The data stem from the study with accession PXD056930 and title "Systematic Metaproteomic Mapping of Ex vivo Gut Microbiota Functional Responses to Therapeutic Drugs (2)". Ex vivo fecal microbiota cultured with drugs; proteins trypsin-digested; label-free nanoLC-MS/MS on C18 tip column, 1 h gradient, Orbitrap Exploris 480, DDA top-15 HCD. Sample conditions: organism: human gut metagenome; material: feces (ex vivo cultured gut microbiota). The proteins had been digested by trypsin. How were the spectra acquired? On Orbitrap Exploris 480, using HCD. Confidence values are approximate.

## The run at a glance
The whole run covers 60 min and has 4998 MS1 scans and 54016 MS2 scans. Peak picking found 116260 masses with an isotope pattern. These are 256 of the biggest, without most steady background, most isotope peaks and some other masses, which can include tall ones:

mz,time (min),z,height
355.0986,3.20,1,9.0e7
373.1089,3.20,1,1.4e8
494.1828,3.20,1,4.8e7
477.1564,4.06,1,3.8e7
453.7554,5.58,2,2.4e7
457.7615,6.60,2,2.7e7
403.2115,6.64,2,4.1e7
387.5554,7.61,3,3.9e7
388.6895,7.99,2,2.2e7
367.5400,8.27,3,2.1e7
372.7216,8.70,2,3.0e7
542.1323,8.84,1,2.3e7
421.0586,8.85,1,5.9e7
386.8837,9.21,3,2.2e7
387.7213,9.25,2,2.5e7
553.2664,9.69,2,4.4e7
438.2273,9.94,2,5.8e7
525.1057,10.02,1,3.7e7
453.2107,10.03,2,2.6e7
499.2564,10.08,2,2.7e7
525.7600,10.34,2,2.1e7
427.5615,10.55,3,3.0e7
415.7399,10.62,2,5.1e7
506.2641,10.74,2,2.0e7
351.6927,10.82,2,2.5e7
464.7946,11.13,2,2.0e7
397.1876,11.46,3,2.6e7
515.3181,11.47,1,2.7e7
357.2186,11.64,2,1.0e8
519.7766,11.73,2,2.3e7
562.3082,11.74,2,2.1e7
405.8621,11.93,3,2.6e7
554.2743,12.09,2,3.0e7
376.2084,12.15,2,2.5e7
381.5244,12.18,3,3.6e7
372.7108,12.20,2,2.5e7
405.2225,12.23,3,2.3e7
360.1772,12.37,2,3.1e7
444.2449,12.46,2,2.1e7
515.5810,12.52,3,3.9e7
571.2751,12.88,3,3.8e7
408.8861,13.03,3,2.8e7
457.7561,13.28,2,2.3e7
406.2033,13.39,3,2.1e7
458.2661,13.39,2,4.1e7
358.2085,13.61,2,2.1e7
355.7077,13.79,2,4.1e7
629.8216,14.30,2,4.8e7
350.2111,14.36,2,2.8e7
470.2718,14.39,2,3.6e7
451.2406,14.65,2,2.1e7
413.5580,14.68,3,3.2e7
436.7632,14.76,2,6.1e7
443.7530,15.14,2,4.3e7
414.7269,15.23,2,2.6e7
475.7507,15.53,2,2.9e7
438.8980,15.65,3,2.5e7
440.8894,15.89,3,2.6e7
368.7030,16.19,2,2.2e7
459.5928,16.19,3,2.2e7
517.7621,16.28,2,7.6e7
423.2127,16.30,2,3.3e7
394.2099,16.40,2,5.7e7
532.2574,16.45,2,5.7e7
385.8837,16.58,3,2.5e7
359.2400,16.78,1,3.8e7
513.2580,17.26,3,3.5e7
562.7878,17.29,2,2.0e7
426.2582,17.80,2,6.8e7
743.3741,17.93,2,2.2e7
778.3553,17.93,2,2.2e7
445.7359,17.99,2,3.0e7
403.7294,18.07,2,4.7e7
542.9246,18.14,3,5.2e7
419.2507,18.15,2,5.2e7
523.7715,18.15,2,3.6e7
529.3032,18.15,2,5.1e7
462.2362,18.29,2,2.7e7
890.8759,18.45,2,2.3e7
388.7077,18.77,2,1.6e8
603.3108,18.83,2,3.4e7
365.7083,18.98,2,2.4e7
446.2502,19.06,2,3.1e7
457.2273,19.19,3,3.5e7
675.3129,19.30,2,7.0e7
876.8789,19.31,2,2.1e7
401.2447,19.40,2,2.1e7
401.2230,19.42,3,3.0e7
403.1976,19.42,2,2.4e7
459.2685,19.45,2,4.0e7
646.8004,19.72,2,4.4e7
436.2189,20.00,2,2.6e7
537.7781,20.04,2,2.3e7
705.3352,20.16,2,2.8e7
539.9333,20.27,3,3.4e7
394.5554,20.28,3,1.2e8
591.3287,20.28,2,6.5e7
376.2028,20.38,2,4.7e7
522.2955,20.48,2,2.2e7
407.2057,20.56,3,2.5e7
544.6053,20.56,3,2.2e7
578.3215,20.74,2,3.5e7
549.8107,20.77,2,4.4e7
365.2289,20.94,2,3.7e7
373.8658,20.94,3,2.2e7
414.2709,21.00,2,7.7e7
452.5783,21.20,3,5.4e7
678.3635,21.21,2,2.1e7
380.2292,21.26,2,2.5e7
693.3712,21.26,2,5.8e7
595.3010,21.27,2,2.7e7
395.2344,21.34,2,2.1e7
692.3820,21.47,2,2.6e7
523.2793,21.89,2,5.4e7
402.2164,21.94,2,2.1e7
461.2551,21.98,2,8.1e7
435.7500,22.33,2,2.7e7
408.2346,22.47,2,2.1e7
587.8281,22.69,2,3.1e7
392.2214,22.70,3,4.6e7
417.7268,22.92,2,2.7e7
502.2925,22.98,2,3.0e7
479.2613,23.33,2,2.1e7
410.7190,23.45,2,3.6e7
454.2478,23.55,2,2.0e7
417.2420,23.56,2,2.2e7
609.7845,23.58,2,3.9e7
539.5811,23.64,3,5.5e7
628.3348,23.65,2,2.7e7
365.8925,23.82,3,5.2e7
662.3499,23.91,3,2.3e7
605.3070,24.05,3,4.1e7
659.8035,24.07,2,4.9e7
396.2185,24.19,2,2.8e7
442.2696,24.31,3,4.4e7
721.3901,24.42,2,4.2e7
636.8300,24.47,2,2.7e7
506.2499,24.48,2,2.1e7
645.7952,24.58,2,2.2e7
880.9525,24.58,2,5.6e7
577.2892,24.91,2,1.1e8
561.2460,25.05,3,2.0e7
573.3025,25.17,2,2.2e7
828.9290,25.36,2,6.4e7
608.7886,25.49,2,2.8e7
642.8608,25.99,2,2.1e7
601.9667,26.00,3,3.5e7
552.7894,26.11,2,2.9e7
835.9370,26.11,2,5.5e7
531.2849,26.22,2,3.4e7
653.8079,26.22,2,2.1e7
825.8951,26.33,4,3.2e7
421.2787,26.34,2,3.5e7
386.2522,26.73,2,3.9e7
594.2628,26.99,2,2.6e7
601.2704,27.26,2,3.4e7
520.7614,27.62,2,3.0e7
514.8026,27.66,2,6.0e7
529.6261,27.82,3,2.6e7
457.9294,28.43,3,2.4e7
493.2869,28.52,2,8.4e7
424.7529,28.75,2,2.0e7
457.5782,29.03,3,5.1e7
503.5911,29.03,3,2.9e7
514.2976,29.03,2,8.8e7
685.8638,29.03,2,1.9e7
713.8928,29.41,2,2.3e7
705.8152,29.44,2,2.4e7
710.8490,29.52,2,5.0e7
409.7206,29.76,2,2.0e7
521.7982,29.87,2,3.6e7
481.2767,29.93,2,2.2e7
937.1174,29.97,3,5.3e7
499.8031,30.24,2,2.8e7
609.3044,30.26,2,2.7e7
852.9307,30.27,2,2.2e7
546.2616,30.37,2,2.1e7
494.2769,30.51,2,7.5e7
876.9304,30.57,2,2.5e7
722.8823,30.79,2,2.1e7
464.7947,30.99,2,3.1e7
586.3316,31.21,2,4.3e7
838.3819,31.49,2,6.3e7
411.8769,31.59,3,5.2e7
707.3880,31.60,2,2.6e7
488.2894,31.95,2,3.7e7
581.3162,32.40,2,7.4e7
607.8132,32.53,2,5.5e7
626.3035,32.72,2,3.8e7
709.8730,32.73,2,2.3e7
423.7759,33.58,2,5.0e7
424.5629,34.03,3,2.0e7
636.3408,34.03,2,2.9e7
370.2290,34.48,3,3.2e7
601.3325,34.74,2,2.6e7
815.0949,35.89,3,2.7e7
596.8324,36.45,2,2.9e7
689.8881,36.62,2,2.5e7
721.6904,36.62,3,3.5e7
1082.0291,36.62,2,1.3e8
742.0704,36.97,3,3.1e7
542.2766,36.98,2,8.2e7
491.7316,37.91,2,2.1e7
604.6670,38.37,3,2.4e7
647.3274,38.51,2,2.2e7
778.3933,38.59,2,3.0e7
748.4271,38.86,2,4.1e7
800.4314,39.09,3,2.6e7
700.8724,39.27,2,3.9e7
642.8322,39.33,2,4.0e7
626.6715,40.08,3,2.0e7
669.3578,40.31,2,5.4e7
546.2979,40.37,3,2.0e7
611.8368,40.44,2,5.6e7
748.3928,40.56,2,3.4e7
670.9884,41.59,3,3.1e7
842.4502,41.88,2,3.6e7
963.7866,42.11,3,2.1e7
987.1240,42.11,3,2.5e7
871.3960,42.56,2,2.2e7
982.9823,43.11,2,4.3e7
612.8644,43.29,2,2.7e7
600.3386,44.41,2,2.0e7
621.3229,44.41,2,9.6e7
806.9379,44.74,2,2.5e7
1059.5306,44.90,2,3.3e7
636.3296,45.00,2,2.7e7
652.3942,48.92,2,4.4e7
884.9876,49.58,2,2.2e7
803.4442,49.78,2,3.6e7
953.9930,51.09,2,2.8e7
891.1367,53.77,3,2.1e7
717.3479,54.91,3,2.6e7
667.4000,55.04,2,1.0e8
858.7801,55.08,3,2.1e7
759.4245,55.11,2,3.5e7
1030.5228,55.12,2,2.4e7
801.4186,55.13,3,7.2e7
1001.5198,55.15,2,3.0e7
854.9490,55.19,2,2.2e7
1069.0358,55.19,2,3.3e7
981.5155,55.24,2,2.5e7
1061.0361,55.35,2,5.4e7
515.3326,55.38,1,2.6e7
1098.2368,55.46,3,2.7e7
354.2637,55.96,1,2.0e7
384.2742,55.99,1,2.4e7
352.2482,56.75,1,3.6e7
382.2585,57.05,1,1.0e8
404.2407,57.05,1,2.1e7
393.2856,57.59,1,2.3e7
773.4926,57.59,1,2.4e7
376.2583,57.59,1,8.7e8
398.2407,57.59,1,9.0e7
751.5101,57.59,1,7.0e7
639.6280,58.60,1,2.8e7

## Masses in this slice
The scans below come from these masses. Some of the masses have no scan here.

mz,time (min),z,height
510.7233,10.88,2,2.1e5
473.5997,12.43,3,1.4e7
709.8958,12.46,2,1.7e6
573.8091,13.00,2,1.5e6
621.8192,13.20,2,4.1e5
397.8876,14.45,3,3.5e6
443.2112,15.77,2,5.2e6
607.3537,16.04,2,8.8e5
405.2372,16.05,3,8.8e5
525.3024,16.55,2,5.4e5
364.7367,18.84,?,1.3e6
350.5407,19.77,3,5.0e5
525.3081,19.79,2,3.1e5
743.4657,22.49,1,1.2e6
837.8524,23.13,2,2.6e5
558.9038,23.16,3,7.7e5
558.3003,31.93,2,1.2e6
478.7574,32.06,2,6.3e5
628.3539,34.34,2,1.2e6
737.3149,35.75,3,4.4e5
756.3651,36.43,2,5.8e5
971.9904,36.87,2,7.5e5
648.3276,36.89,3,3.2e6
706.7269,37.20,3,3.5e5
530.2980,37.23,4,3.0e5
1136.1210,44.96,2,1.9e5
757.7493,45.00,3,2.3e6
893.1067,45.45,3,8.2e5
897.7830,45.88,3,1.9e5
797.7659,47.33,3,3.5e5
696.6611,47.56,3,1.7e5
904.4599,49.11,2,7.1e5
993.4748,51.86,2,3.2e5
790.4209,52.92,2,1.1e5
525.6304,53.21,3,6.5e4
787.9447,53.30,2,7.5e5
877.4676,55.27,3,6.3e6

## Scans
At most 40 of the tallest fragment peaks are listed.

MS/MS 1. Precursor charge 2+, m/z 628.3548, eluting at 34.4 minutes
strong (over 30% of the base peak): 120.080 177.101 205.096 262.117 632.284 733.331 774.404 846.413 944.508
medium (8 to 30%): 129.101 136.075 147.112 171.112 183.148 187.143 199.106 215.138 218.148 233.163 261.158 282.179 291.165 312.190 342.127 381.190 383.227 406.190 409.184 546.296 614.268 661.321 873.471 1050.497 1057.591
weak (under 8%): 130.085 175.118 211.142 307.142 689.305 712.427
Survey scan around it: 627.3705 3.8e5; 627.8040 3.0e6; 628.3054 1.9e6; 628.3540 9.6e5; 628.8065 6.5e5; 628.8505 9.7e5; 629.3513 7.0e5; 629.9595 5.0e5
Fragment ions: 171.11 a2+, 175.12 y1+, 199.11 b2+, 282.18 internal-PIA, 312.19 b3+, 383.23 b4+, 546.30 y6+, 661.32 y7+, 774.40 y8+, 873.47 y9+, 944.51 y10+, 1057.59 y11+
Putative IDs:
#1 TPIAVIDAAAASR	99%
Probably mixed in: GFGFITPEDGSK (2+), giving 147.11 y1+, 205.10 b2+, 262.12 b3+, 291.17 y3+, 406.19 y4+, 409.18 b4+, 632.28 y6+, 733.33 y7+, 846.41 y8+, 1050.50 y10+

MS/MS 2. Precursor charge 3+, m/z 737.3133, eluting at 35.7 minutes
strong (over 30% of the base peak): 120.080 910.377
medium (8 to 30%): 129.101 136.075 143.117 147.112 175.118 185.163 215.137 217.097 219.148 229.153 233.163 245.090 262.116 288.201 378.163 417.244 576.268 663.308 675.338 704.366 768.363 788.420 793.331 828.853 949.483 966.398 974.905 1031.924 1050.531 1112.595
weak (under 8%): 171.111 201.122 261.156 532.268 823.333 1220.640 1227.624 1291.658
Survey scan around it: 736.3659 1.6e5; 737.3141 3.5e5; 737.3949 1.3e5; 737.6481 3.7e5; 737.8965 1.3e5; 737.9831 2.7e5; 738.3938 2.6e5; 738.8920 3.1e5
Fragment ions: 120.08 imm(F), 136.08 imm(Y), 175.12 y1+, 245.09 b2-NH3+, 262.12 b2+, 288.20 y2+, 417.24 y3+, 532.27 y4+, 663.31 y5+, 793.33 y13++, 823.33 y6+, 828.85 y14++, 910.38 y7+, 966.40 y16-NH3++, 974.91 y16++, 1031.92 y17++
Putative IDs:
#1 FNEYAGRGEFESC(cam)MDELR	99%

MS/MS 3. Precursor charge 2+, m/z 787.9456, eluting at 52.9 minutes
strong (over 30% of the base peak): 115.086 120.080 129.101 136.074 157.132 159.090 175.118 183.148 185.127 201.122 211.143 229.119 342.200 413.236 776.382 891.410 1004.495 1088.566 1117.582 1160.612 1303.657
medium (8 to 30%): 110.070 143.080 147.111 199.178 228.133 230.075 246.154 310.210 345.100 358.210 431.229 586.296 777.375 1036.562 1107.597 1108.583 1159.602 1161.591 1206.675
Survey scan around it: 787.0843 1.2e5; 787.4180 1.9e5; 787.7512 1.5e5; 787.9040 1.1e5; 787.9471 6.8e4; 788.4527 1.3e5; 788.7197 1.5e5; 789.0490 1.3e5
Fragment ions: 120.08 imm(F), 129.10 y1-H2O+, 147.11 y1+, 201.12 y2-NH3+, 228.13 a3+, 1036.56 y10+, 1107.60 y11+, 1206.68 y12+
Putative IDs:
#1 GTPIVATAITDFVAAK	90%

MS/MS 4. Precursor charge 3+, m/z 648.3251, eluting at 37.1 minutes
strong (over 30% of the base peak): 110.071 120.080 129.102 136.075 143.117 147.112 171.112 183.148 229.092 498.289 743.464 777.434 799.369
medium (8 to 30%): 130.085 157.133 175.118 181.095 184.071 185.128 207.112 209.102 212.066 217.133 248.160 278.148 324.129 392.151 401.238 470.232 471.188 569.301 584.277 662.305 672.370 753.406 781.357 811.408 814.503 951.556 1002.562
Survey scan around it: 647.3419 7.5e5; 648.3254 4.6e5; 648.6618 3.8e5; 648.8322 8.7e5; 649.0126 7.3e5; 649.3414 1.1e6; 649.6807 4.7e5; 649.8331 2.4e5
Fragment ions: 110.07 imm(H), 120.08 imm(F), 129.10 y1-H2O+, 130.09 y1-NH3+, 143.12 a2+, 147.11 y1+, 171.11 b2+, 324.13 internal-HGE, 470.23 y4+, 569.30 y5+, 799.37 b7-NH3+
Putative IDs:
#1 GILPFC(cam)QDTGTAIVHGEK	60%

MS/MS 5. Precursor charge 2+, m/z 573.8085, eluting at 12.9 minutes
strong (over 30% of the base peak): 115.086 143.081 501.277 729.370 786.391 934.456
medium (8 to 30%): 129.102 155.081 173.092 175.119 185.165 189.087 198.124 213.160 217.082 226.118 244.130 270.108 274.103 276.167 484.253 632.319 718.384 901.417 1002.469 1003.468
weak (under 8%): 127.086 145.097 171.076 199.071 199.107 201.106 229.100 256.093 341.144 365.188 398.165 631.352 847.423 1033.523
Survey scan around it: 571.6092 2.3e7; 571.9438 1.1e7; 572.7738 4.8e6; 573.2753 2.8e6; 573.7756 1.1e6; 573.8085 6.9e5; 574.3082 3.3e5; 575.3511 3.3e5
Fragment ions: 175.12 y1+, 185.17 a2+, 213.16 b2+, 631.35 y7+, 718.38 y8+, 847.42 y9+, 934.46 y10+, 1033.52 y11+
Putative IDs:
#1 IVSESGTAAGVR	99%

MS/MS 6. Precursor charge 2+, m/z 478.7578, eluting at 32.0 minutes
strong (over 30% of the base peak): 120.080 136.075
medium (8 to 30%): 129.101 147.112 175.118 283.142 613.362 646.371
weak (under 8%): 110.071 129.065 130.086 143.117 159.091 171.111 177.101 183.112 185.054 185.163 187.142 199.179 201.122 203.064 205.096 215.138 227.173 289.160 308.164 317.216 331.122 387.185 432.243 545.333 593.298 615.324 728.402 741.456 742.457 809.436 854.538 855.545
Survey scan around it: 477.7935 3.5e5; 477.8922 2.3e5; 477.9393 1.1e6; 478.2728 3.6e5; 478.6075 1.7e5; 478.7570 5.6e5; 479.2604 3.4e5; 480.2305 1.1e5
Fragment ions: 120.08 imm(F), 129.10 y1-H2O+, 130.09 y1-NH3+, 136.08 imm(Y), 143.12 internal-AV-CO, 147.11 y1+, 171.11 internal-AV, 187.14 internal-TI-CO, 215.14 internal-TI, 283.14 a2+, 317.22 y3+, 432.24 y4+, 646.37 y6+, 809.44 y7+
Putative IDs:
#1 FYTIDAVK	99%

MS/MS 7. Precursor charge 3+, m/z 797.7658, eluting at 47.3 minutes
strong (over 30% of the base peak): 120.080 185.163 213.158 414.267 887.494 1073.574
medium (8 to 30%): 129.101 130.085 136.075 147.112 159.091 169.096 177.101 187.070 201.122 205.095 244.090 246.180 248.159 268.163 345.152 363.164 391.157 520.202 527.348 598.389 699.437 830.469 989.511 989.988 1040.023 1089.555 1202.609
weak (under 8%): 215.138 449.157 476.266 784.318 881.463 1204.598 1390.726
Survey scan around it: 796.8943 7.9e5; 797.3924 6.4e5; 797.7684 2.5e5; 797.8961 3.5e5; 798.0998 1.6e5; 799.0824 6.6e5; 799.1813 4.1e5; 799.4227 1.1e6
Fragment ions: 129.10 y1-H2O+, 130.09 y1-NH3+, 147.11 y1+, 185.16 a2+, 213.16 b2+, 248.16 y2+, 476.27 y4+, 881.46 y17++, 989.51 y19++, 1040.02 y20++, 1089.56 y21++, 1390.73 y13+
Putative IDs:
#1 VLVTTDGSNLSDKAIDTAIDLTK with an M+1 precursor	90%

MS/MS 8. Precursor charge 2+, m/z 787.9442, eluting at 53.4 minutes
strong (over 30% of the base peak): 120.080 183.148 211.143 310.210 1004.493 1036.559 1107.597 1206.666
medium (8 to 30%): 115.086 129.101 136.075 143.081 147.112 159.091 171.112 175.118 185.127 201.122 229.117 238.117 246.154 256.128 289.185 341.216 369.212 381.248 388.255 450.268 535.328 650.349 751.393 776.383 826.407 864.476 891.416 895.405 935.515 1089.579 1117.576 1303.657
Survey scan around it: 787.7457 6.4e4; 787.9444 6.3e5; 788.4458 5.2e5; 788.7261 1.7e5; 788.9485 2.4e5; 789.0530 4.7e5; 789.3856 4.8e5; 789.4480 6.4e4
The same precursor as scan 3 and at about the same time. The peaks in common include that scan's y1+, y10+, y11+ and y12+.
Fragment ions: 120.08 imm(F), 129.10 y1-H2O+, 147.11 y1+, 171.11 internal-VA, 183.15 internal-PI-CO, 185.13 internal-AI, 201.12 y2-NH3+, 211.14 internal-PI, 238.12 b3-H2O+, 256.13 b3+, 289.19 y3+, 310.21 internal-PIV, 341.22 a4+, 369.21 b4+, 381.25 internal-PIVA, 388.26 y4+, 450.27 b5-H2O+, 650.35 y6+, 751.39 y7+, 864.48 y8+, 935.52 y9+, 1036.56 y10+, 1089.58 y11-H2O+, 1107.60 y11+, 1206.67 y12+
Putative IDs:
#1 GTPIVATAITDFVAAK	99%
Probably mixed in: AANDDLLNSFWLLDSEKGEAR (3+), giving 143.08 b2+, 175.12 y1+, 246.15 y2+, 776.38 y7+, 891.42 y8+, 1004.49 y9+, 1117.58 y10+, 1303.66 y11+

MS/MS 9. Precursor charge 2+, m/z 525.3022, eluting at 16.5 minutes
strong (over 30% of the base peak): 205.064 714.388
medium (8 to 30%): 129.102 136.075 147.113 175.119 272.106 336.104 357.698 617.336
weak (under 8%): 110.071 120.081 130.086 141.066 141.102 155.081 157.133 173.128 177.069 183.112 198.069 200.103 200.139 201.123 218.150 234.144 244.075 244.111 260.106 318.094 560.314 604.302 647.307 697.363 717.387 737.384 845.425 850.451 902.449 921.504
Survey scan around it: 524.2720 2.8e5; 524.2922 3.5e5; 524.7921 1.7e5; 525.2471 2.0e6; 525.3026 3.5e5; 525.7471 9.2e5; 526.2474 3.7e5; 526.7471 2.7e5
Fragment ions: 129.10 y1-H2O+, 130.09 y1-NH3+, 136.08 imm(Y), 147.11 y1+, 183.11 b2-NH3+, 200.14 b2+, 201.12 y2-NH3+, 218.15 y2+, 737.38 y7+, 921.50 y9+
Putative IDs:
#1 KALVDAYAAK	90%

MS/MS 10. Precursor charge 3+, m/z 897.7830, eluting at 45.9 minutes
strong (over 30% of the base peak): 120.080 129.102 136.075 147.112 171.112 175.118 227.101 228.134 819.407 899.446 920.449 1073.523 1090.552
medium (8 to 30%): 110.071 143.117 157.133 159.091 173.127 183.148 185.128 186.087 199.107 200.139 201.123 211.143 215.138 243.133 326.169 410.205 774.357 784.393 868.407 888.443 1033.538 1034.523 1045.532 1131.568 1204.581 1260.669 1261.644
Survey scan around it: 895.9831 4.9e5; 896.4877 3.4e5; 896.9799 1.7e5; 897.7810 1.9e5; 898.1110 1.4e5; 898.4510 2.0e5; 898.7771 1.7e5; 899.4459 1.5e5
Fragment ions: -
Putative IDs: not identified

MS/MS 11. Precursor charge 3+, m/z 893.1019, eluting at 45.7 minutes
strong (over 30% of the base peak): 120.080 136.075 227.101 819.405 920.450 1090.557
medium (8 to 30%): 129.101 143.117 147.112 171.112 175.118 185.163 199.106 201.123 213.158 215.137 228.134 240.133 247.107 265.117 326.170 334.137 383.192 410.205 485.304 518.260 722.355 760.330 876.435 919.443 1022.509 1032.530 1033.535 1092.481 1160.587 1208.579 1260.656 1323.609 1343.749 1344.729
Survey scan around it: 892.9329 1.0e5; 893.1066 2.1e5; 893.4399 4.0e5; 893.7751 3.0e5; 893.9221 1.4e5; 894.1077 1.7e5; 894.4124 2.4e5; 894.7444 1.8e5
Fragment ions: 120.08 imm(F), 143.12 internal-AV-CO, 171.11 internal-AV, 175.12 y1+, 199.11 internal-TP, 215.14 internal-IT, 227.10 internal-PE, 228.13 internal-GLG, 326.17 internal-PEV, 383.19 internal-PEVG, 410.21 y8++, 518.26 y5+, 722.36 y7+, 760.33 b7+, 819.41 y8+, 920.45 y9+, 1033.54 y10+, 1090.56 y11+, 1092.48 b10+, 1260.66 y13+
Putative IDs:
#1 IC(cam)SDNAVFGQPEVGLGITPGFGGTQR	90%

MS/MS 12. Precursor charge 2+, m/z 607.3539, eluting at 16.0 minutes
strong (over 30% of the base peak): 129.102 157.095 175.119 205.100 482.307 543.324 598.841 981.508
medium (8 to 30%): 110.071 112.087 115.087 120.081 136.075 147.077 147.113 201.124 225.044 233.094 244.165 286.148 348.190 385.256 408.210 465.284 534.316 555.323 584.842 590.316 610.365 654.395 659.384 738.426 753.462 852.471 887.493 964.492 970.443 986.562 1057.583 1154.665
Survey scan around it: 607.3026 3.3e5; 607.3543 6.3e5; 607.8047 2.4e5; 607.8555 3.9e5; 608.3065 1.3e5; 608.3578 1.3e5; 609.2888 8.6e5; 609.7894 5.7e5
Fragment ions: 112.09 imm(R-NH3), 147.08 y1+, 286.15 y2-NH3+, 534.32 b10++, 555.32 b5+, 598.84 precursor-NH3++, 654.40 b6+, 659.38 y6+, 753.46 b7+, 887.49 y8+, 986.56 y9+
Putative IDs:
#1 RAVVEVVGTRQ	99%

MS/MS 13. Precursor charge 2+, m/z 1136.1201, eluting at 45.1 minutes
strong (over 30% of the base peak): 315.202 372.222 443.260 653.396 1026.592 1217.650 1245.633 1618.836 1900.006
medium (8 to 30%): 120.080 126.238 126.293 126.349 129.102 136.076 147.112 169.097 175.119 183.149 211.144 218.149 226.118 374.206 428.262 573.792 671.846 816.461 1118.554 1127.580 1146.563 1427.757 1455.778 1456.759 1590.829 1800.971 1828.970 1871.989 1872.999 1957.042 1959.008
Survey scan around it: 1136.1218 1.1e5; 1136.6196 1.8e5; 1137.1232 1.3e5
Fragment ions: 120.08 imm(F), 129.10 y1-H2O+, 136.08 imm(Y), 147.11 y1+, 169.10 internal-PA, 183.15 internal-PL-CO, 211.14 internal-PL, 218.15 y2+, 226.12 internal-AGP, 315.20 y3+, 372.22 y4+, 374.21 internal-PLY, 428.26 b4+, 443.26 y5+, 573.79 b10++, 653.40 y7+, 671.85 b12++, 816.46 y8+, 1026.59 y10+, 1146.56 b10+, 1217.65 a11+, 1245.63 b11+, 1455.78 b13+, 1618.84 b14+, 1800.97 a16+, 1828.97 b16+, 1900.01 b17+, 1957.04 b18+
Putative IDs:
#1 TLGRPC(cam)QSVFVPLYPLAGPAK	99%

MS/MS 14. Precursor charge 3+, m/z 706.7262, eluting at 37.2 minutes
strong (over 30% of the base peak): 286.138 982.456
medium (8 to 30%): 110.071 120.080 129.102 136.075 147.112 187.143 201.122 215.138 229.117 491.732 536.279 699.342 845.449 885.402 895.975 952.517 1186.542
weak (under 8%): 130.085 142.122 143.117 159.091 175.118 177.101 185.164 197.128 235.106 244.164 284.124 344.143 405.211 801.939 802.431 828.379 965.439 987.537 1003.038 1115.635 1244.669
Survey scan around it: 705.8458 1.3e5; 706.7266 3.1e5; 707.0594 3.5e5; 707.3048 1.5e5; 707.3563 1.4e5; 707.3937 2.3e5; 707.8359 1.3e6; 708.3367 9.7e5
Fragment ions: 129.10 y1-H2O+, 130.09 y1-NH3+, 147.11 y1+, 187.14 a2+, 197.13 b2-H2O+, 215.14 b2+, 801.94 y14++, 845.45 y15++, 895.98 y16++, 952.52 y17++, 987.54 y8+, 1003.04 y18++, 1115.64 y9+, 1244.67 y10+
Putative IDs:
#1 ITITSSGTLEKDEIDRLVK	99%

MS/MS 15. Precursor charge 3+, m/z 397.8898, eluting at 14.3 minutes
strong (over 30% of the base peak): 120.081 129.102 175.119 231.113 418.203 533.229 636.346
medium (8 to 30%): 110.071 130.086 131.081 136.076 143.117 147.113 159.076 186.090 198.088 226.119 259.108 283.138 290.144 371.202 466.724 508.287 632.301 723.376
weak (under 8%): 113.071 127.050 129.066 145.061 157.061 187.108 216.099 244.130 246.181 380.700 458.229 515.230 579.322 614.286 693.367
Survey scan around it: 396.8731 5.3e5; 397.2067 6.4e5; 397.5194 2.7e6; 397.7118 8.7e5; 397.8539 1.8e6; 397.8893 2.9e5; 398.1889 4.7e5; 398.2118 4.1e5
Fragment ions: -
Putative IDs: not identified

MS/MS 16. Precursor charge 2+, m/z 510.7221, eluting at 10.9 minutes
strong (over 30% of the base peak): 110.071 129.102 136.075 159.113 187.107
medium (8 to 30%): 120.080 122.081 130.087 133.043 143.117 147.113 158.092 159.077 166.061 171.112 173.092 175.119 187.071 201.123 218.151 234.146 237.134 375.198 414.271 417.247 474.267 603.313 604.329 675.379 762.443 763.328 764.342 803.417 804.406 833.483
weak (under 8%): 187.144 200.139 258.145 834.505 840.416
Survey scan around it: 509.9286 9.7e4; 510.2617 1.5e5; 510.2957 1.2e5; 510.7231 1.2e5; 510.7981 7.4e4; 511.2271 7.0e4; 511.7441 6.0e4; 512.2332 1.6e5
Fragment ions: 133.04 imm(C(cam)), 158.09 y1-NH3+, 159.08 a2+, 175.12 y1+, 187.07 b2+, 375.20 y3+, 474.27 y4+, 603.31 y5+
Putative IDs:
#1 DAAC(cam)EVAER	99%

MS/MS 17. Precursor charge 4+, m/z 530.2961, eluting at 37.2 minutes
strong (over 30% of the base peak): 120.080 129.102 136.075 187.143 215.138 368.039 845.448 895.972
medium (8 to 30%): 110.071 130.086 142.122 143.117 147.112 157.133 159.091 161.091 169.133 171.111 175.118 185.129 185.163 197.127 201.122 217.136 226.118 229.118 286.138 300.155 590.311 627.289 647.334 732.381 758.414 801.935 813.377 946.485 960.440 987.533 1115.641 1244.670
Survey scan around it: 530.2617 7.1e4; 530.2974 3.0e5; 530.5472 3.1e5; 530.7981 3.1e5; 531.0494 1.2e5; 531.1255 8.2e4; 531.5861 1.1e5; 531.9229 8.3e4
The same neutral mass as scan 14, in a different charge state and at about the same time. Recurring here: that scan's b2+, y1+, y8+, y9+, y10+, y14++, y15++ and y16++.
Fragment ions: 129.10 y1-H2O+, 130.09 y1-NH3+, 147.11 y1+, 187.14 a2+, 197.13 b2-H2O+, 215.14 b2+, 758.41 y13++, 801.94 y14++, 845.45 y15++, 895.97 y16++, 987.53 y8+, 1115.64 y9+, 1244.67 y10+
Putative IDs:
#1 ITITSSGTLEKDEIDRLVK	99%

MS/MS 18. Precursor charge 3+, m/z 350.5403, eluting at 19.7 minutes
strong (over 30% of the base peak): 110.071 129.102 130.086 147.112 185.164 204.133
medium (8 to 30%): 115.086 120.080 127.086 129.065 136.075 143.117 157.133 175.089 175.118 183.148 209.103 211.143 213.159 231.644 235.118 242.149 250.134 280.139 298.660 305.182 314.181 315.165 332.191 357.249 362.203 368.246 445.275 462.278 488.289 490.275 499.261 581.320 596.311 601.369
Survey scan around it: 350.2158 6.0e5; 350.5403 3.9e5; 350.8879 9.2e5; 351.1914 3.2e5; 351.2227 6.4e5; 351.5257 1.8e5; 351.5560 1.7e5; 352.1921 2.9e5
Fragment ions: 110.07 imm(H), 129.07 b2+, 129.10 y1-H2O+, 130.09 y1-NH3+, 147.11 y1+, 204.13 y2+, 242.15 b3+, 250.13 y5++, 298.66 y6++, 305.18 y3+, 362.20 y4+, 499.26 y5+, 596.31 y6+
Putative IDs:
#1 GALVLPHGTGK	99%

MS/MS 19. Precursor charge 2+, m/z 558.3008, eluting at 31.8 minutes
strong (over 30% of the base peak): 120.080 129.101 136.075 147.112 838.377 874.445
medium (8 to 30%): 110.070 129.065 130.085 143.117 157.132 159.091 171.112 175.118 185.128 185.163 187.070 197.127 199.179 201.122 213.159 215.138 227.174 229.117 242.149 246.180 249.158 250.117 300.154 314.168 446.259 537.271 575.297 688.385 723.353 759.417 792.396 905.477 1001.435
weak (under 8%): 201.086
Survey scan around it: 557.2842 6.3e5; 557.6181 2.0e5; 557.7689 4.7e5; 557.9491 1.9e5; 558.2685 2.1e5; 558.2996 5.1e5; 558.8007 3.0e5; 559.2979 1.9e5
Fragment ions: 129.07 b2+, 129.10 y1-H2O+, 130.09 y1-NH3+, 147.11 y1+, 242.15 b3+, 246.18 y2+, 300.15 internal-IDA, 314.17 internal-ALE, 446.26 y4+, 575.30 y5+, 688.39 y6+, 759.42 y7+, 874.45 y8+
Putative IDs:
#1 AGIDALEAEVK	99%

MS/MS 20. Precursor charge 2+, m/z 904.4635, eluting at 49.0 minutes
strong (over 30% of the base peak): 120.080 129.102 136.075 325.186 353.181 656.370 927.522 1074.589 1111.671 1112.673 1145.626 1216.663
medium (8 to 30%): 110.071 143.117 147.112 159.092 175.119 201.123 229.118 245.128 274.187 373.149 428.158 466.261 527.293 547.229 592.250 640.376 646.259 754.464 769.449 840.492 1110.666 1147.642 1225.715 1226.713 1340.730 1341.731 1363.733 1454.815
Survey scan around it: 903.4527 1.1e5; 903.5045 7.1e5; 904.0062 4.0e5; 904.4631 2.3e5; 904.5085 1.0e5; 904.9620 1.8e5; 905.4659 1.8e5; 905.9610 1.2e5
Fragment ions: 120.08 imm(F), 175.12 y1+, 201.12 internal-VE-CO, 229.12 internal-VE, 274.19 y2+, 428.16 b5-NH3+, 592.25 b6+, 646.26 b7-NH3+, 656.37 y6+, 769.45 y7+, 840.49 y8+, 927.52 y9+, 1074.59 y10+, 1145.63 y11+, 1216.66 y12+, 1363.73 y13+
Putative IDs:
#1 AAMGNFAAFSAIPGVEVR	99%

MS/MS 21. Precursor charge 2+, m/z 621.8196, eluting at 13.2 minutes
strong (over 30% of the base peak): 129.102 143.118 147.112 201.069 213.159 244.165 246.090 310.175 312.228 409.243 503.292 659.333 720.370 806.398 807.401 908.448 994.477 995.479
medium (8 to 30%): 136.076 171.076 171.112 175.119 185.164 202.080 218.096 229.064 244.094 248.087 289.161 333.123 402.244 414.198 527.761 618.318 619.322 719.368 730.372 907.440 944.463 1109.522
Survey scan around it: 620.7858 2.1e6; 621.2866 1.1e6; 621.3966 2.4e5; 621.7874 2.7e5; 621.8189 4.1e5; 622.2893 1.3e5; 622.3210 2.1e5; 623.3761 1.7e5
Fragment ions: 129.10 y1-H2O+, 143.12 a2+, 147.11 y1+, 171.11 b2+, 414.20 b4+, 527.76 y10-H2O++, 659.33 y6+, 730.37 y7+, 944.46 y9+
Putative IDs:
#1 AVQDVAPEATNK	99%

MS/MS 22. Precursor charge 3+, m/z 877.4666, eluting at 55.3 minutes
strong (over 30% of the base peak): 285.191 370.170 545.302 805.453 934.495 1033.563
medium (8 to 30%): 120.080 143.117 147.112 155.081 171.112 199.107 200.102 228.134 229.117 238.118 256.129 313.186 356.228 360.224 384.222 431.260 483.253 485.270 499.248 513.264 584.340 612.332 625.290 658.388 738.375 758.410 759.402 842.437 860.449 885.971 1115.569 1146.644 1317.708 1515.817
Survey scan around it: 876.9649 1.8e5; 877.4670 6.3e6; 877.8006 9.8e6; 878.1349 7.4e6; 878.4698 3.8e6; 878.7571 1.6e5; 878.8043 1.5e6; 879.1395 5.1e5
Fragment ions: 120.08 imm(F), 143.12 internal-GI-CO, 147.11 y1+, 155.08 internal-PG, 171.11 internal-GI, 199.11 internal-TP, 200.10 b3+, 228.13 internal-NI, 229.12 internal-EV, 238.12 internal-TPG-H2O, 256.13 internal-TPG, 285.19 a4+, 313.19 b4+, 356.23 a5+, 360.22 y3+, 370.17 internal-PTGN, 384.22 b5+, 431.26 y4+, 483.25 internal-PTGNI, 485.27 a6+, 513.26 b6+, 545.30 y5+, 584.34 a7+, 612.33 b7+, 658.39 y6+, 758.41 y14++, 759.40 b8+, 805.45 y7+, 842.44 b9-H2O+, 860.45 b9+, 885.97 y17++, 934.50 y8+, 1033.56 y9+, 1115.57 b12+, 1146.64 y10+, 1317.71 y12+, 1515.82 y14+
Putative IDs:
#1 AAGIAEVFTPGTPTGNIVEFINANVK	99%

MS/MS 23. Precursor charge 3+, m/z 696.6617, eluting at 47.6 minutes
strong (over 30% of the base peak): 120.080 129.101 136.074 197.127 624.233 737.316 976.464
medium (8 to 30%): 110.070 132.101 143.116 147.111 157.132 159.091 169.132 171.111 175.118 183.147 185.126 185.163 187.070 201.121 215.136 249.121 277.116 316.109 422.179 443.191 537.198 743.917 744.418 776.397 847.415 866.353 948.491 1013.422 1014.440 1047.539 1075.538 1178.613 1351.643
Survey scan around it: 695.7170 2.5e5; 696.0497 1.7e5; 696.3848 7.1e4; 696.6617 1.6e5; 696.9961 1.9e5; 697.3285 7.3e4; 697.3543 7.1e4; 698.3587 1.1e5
Fragment ions: 120.08 imm(F), 157.13 internal-LA-CO, 175.12 y1+, 185.13 internal-LA, 201.12 internal-LS, 249.12 b2+, 277.12 internal-FE, 422.18 y3+, 537.20 y4+, 624.23 y5+, 737.32 y6+, 776.40 b6+, 847.42 b7+, 866.35 y7+, 976.46 b8+, 1013.42 y8+, 1047.54 a9+, 1075.54 b9+, 1351.64 b11+
Putative IDs:
#1 FTREELAEVFELSDC(cam)SR	99%

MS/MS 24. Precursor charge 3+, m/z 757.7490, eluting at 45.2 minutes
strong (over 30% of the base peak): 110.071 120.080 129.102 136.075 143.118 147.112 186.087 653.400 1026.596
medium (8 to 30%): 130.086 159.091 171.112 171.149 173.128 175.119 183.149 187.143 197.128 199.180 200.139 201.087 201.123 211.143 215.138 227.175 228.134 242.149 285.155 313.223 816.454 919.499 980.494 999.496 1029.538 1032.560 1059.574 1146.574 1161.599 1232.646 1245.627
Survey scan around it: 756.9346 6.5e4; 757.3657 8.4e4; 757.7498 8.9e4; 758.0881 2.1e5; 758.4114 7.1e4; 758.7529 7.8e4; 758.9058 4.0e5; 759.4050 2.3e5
The same neutral mass as scan 13, at another charge and at about the same time. The peaks in common include that scan's b10+, b11+, y1+, y7+, y8+ and y10+.
Fragment ions: 120.08 imm(F), 129.10 y1-H2O+, 130.09 y1-NH3+, 136.08 imm(Y), 143.12 internal-LG-CO, 147.11 y1+, 171.11 internal-LG, 183.15 internal-PL-CO, 187.14 a2+, 197.13 b2-H2O+, 200.14 y2-H2O+, 201.12 y2-NH3+, 211.14 internal-PL, 215.14 b2+, 242.15 internal-LAG, 653.40 y7+, 816.45 y8+, 999.50 b9+, 1026.60 y10+, 1146.57 b10+, 1245.63 b11+
Putative IDs:
#1 TLGRPC(cam)QSVFVPLYPLAGPAK	90%

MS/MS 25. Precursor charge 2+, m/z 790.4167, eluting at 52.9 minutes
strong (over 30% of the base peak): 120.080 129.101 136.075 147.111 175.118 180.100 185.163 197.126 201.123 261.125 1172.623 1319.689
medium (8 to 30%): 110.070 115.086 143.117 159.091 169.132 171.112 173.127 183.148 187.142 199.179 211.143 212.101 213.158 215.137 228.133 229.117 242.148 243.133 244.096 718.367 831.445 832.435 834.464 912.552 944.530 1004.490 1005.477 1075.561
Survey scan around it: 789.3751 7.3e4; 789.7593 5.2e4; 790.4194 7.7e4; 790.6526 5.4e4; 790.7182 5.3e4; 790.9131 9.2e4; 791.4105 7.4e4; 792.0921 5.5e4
Fragment ions: 120.08 imm(F), 175.12 y1+, 197.13 b2-CH4SO+, 261.13 b2+, 718.37 y6+, 831.45 y7+, 944.53 y8+, 1075.56 y9+, 1172.62 y10+, 1319.69 y11+
Putative IDs:
#1 IM(ox)FPMIISVEEVR	99%

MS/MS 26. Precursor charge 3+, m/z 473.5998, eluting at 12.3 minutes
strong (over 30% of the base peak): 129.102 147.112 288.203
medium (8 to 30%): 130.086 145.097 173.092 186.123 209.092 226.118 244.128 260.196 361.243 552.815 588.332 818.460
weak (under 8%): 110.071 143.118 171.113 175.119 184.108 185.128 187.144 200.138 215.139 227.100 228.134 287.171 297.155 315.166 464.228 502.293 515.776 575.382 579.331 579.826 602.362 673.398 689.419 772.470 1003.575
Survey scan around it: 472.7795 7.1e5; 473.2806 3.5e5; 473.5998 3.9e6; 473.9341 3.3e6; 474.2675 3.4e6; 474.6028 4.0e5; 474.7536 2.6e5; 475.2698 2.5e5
Fragment ions: 129.10 y1-H2O+, 130.09 y1-NH3+, 145.10 internal-AT-CO, 147.11 y1+, 173.09 internal-AT, 186.12 internal-GK, 187.14 internal-TI-CO, 200.14 internal-KA, 215.14 internal-TI, 226.12 b2-H2O+, 227.10 b2-NH3+, 244.13 b2+, 260.20 y2+, 287.17 a3+, 297.16 b3-H2O+, 315.17 b3+, 361.24 y3+, 464.23 b9-H2O++, 502.29 y9++, 552.82 y10++, 579.33 y11-H2O++, 579.83 y11-NH3++, 588.33 y11++, 689.42 y6+, 818.46 y7+, 1003.58 y9+
Putative IDs:
#1 DKATGKENTITIK	99%

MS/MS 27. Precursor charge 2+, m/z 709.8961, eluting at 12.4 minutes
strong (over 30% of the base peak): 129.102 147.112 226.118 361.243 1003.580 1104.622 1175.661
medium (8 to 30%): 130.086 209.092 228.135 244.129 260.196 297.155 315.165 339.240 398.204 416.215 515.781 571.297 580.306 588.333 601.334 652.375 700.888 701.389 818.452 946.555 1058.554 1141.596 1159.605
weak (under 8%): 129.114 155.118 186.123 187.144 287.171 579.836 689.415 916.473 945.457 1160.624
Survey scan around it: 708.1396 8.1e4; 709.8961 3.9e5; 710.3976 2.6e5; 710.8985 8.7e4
The same neutral mass as scan 26, at another charge and at about the same time. Shared peaks include that scan's b3+, y1+, y2+, y3+, y6+, y7+, y9+ and y11++.
Fragment ions: 129.10 y1-H2O+, 130.09 y1-NH3+, 147.11 y1+, 186.12 internal-GK, 226.12 b2-H2O+, 244.13 b2+, 260.20 y2+, 287.17 a3+, 297.16 b3-H2O+, 315.17 b3+, 361.24 y3+, 398.20 b4-H2O+, 416.22 b4+, 571.30 b11-H2O++, 580.31 b11++, 588.33 y11++, 601.33 b6+, 652.38 y12++, 689.42 y6+, 700.89 precursor-H2O++, 701.39 precursor-NH3++, 818.45 y7+, 945.46 b9+, 946.56 y8+, 1003.58 y9+, 1058.55 b10+, 1104.62 y10+, 1141.60 b11-H2O+, 1159.61 b11+, 1175.66 y11+
Putative IDs:
#1 DKATGKENTITIK	99%

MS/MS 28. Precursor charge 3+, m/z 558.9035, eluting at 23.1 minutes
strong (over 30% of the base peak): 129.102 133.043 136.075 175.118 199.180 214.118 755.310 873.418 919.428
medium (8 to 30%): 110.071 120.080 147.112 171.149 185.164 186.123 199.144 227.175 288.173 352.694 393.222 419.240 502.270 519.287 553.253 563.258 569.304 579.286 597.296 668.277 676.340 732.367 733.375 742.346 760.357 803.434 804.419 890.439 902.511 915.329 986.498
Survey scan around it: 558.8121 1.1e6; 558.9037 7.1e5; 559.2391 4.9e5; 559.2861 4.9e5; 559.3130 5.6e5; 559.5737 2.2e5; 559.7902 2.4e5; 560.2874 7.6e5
Fragment ions: 120.08 imm(F), 133.04 imm(C(cam)), 136.08 imm(Y), 175.12 y1+, 393.22 y3+, 553.25 y4+, 569.30 a5+, 579.29 b5-H2O+, 597.30 b5+, 668.28 y5+, 732.37 a6+, 742.35 b6-H2O+, 755.31 y6+, 760.36 b6+
Putative IDs:
#1 EDRPVYC(cam)SDC(cam)FAR	99%

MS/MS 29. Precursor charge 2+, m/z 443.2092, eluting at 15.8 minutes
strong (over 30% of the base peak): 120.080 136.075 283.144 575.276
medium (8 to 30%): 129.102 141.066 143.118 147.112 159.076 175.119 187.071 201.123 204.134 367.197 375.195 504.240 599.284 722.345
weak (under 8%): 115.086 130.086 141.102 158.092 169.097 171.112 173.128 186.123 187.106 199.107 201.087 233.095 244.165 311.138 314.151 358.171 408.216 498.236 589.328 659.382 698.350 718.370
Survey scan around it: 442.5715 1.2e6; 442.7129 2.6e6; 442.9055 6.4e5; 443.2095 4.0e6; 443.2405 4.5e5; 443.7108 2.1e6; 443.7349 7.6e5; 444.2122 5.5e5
Fragment ions: 120.08 imm(F), 136.08 imm(Y), 158.09 y1-NH3+, 175.12 y1+, 201.09 internal-AE, 283.14 a2+, 311.14 b2+, 358.17 y3-NH3+, 375.20 y3+, 504.24 y4+, 575.28 y5+, 722.35 y6+
Putative IDs:
#1 YFAEAER	90%

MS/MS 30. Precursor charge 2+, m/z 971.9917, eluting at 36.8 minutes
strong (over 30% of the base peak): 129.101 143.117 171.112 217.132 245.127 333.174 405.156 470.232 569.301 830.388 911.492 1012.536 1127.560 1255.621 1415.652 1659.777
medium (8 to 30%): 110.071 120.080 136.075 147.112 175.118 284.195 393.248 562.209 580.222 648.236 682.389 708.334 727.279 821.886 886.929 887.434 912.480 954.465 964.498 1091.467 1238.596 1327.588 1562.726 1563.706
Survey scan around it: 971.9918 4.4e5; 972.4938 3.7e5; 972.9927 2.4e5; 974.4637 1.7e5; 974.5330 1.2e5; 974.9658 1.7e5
Fragment ions: 110.07 imm(H), 120.08 imm(F), 129.10 y1-H2O+, 143.12 a2+, 147.11 y1+, 171.11 b2+, 217.13 internal-PF-CO, 245.13 internal-PF, 284.20 b3+, 333.17 y3+, 405.16 internal-PFC(cam), 470.23 y4+, 569.30 y5+, 682.39 y6+, 708.33 y13++, 821.89 y15-NH3++, 830.39 y15++, 886.93 y16++, 887.43 y16++ isotope, 911.49 y9+, 1012.54 y10+, 1127.56 y11+, 1238.60 y12-NH3+, 1255.62 y12+, 1415.65 y13+, 1562.73 y14+, 1659.78 y15+
Putative IDs:
#1 GILPFC(cam)QDTGTAIVHGEK	99%

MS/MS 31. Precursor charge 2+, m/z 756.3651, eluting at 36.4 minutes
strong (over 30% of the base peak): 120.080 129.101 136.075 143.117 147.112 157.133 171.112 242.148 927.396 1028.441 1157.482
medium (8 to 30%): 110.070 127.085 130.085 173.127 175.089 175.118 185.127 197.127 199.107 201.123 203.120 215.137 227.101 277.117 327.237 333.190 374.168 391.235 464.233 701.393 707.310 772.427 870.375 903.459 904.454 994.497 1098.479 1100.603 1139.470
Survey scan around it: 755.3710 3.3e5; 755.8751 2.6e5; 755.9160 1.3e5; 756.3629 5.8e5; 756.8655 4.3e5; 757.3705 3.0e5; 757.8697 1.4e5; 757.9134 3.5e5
Fragment ions: 129.10 y1-H2O+, 130.09 y1-NH3+, 136.08 imm(Y), 143.12 a2+, 147.11 y1+, 157.13 internal-AI-CO, 171.11 b2+, 185.13 internal-AI, 242.15 b3+, 333.19 y2+, 464.23 y3+, 707.31 y6+, 870.38 y7+, 927.40 y8+, 1028.44 y9+, 1139.47 y10-H2O+, 1157.48 y10+
Putative IDs:
#1 VAAIETGYGADMWK	99%

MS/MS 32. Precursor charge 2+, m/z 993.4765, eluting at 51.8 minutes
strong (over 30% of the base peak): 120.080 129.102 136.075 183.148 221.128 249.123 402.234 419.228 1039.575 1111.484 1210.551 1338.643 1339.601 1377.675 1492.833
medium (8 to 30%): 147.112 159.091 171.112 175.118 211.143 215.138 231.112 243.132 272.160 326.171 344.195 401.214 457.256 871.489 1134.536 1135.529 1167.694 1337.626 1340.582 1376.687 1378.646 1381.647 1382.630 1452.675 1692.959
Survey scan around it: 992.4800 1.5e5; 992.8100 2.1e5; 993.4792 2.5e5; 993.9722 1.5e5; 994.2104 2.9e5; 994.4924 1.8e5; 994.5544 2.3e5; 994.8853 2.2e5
Fragment ions: 120.08 imm(F), 175.12 y1+, 1111.48 y9+, 1210.55 y10+, 1339.60 y11+, 1452.68 y12+
Putative IDs:
#1 FGLSELEVTDEVFESER	90%
Probably mixed in: FTIGIVDDVTNLSLPEVKPAPITSAPGTK (3+), giving 147.11 y1+, 249.12 b2+, 402.23 y4+, 419.23 b4+, 871.49 y9+, 1039.58 y11+, 1492.83 y15+

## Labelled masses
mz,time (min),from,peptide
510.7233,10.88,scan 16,DAAC(cam)EVAER
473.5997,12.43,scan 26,DKATGKENTITIK
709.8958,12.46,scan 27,DKATGKENTITIK
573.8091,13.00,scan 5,IVSESGTAAGVR
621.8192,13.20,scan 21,AVQDVAPEATNK
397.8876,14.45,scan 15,not assigned
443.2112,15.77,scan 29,YFAEAER
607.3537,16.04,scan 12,RAVVEVVGTRQ
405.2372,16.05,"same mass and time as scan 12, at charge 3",RAVVEVVGTRQ
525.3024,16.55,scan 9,KALVDAYAAK
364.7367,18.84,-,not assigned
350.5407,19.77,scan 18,GALVLPHGTGK
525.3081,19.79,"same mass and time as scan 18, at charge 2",GALVLPHGTGK
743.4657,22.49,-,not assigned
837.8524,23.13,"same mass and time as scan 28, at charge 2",EDRPVYC(cam)SDC(cam)FAR
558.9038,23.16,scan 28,EDRPVYC(cam)SDC(cam)FAR
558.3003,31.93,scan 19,AGIDALEAEVK
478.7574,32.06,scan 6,FYTIDAVK
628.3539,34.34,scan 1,TPIAVIDAAAASR
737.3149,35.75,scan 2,FNEYAGRGEFESC(cam)MDELR
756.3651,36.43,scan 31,VAAIETGYGADMWK
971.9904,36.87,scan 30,GILPFC(cam)QDTGTAIVHGEK
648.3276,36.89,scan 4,GILPFC(cam)QDTGTAIVHGEK (uncertain)
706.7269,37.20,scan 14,ITITSSGTLEKDEIDRLVK
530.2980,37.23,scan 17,ITITSSGTLEKDEIDRLVK
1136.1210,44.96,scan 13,TLGRPC(cam)QSVFVPLYPLAGPAK
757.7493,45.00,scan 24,TLGRPC(cam)QSVFVPLYPLAGPAK
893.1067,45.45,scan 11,IC(cam)SDNAVFGQPEVGLGITPGFGGTQR
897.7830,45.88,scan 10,not assigned
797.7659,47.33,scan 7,VLVTTDGSNLSDKAIDTAIDLTK with an M+1 precursor
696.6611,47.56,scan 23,FTREELAEVFELSDC(cam)SR
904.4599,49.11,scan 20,AAMGNFAAFSAIPGVEVR
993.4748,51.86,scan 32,FGLSELEVTDEVFESER
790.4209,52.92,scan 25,IM(ox)FPMIISVEEVR
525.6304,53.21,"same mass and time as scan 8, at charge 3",GTPIVATAITDFVAAK
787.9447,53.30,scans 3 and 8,GTPIVATAITDFVAAK
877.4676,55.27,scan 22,AAGIAEVFTPGTPTGNIVEFINANVK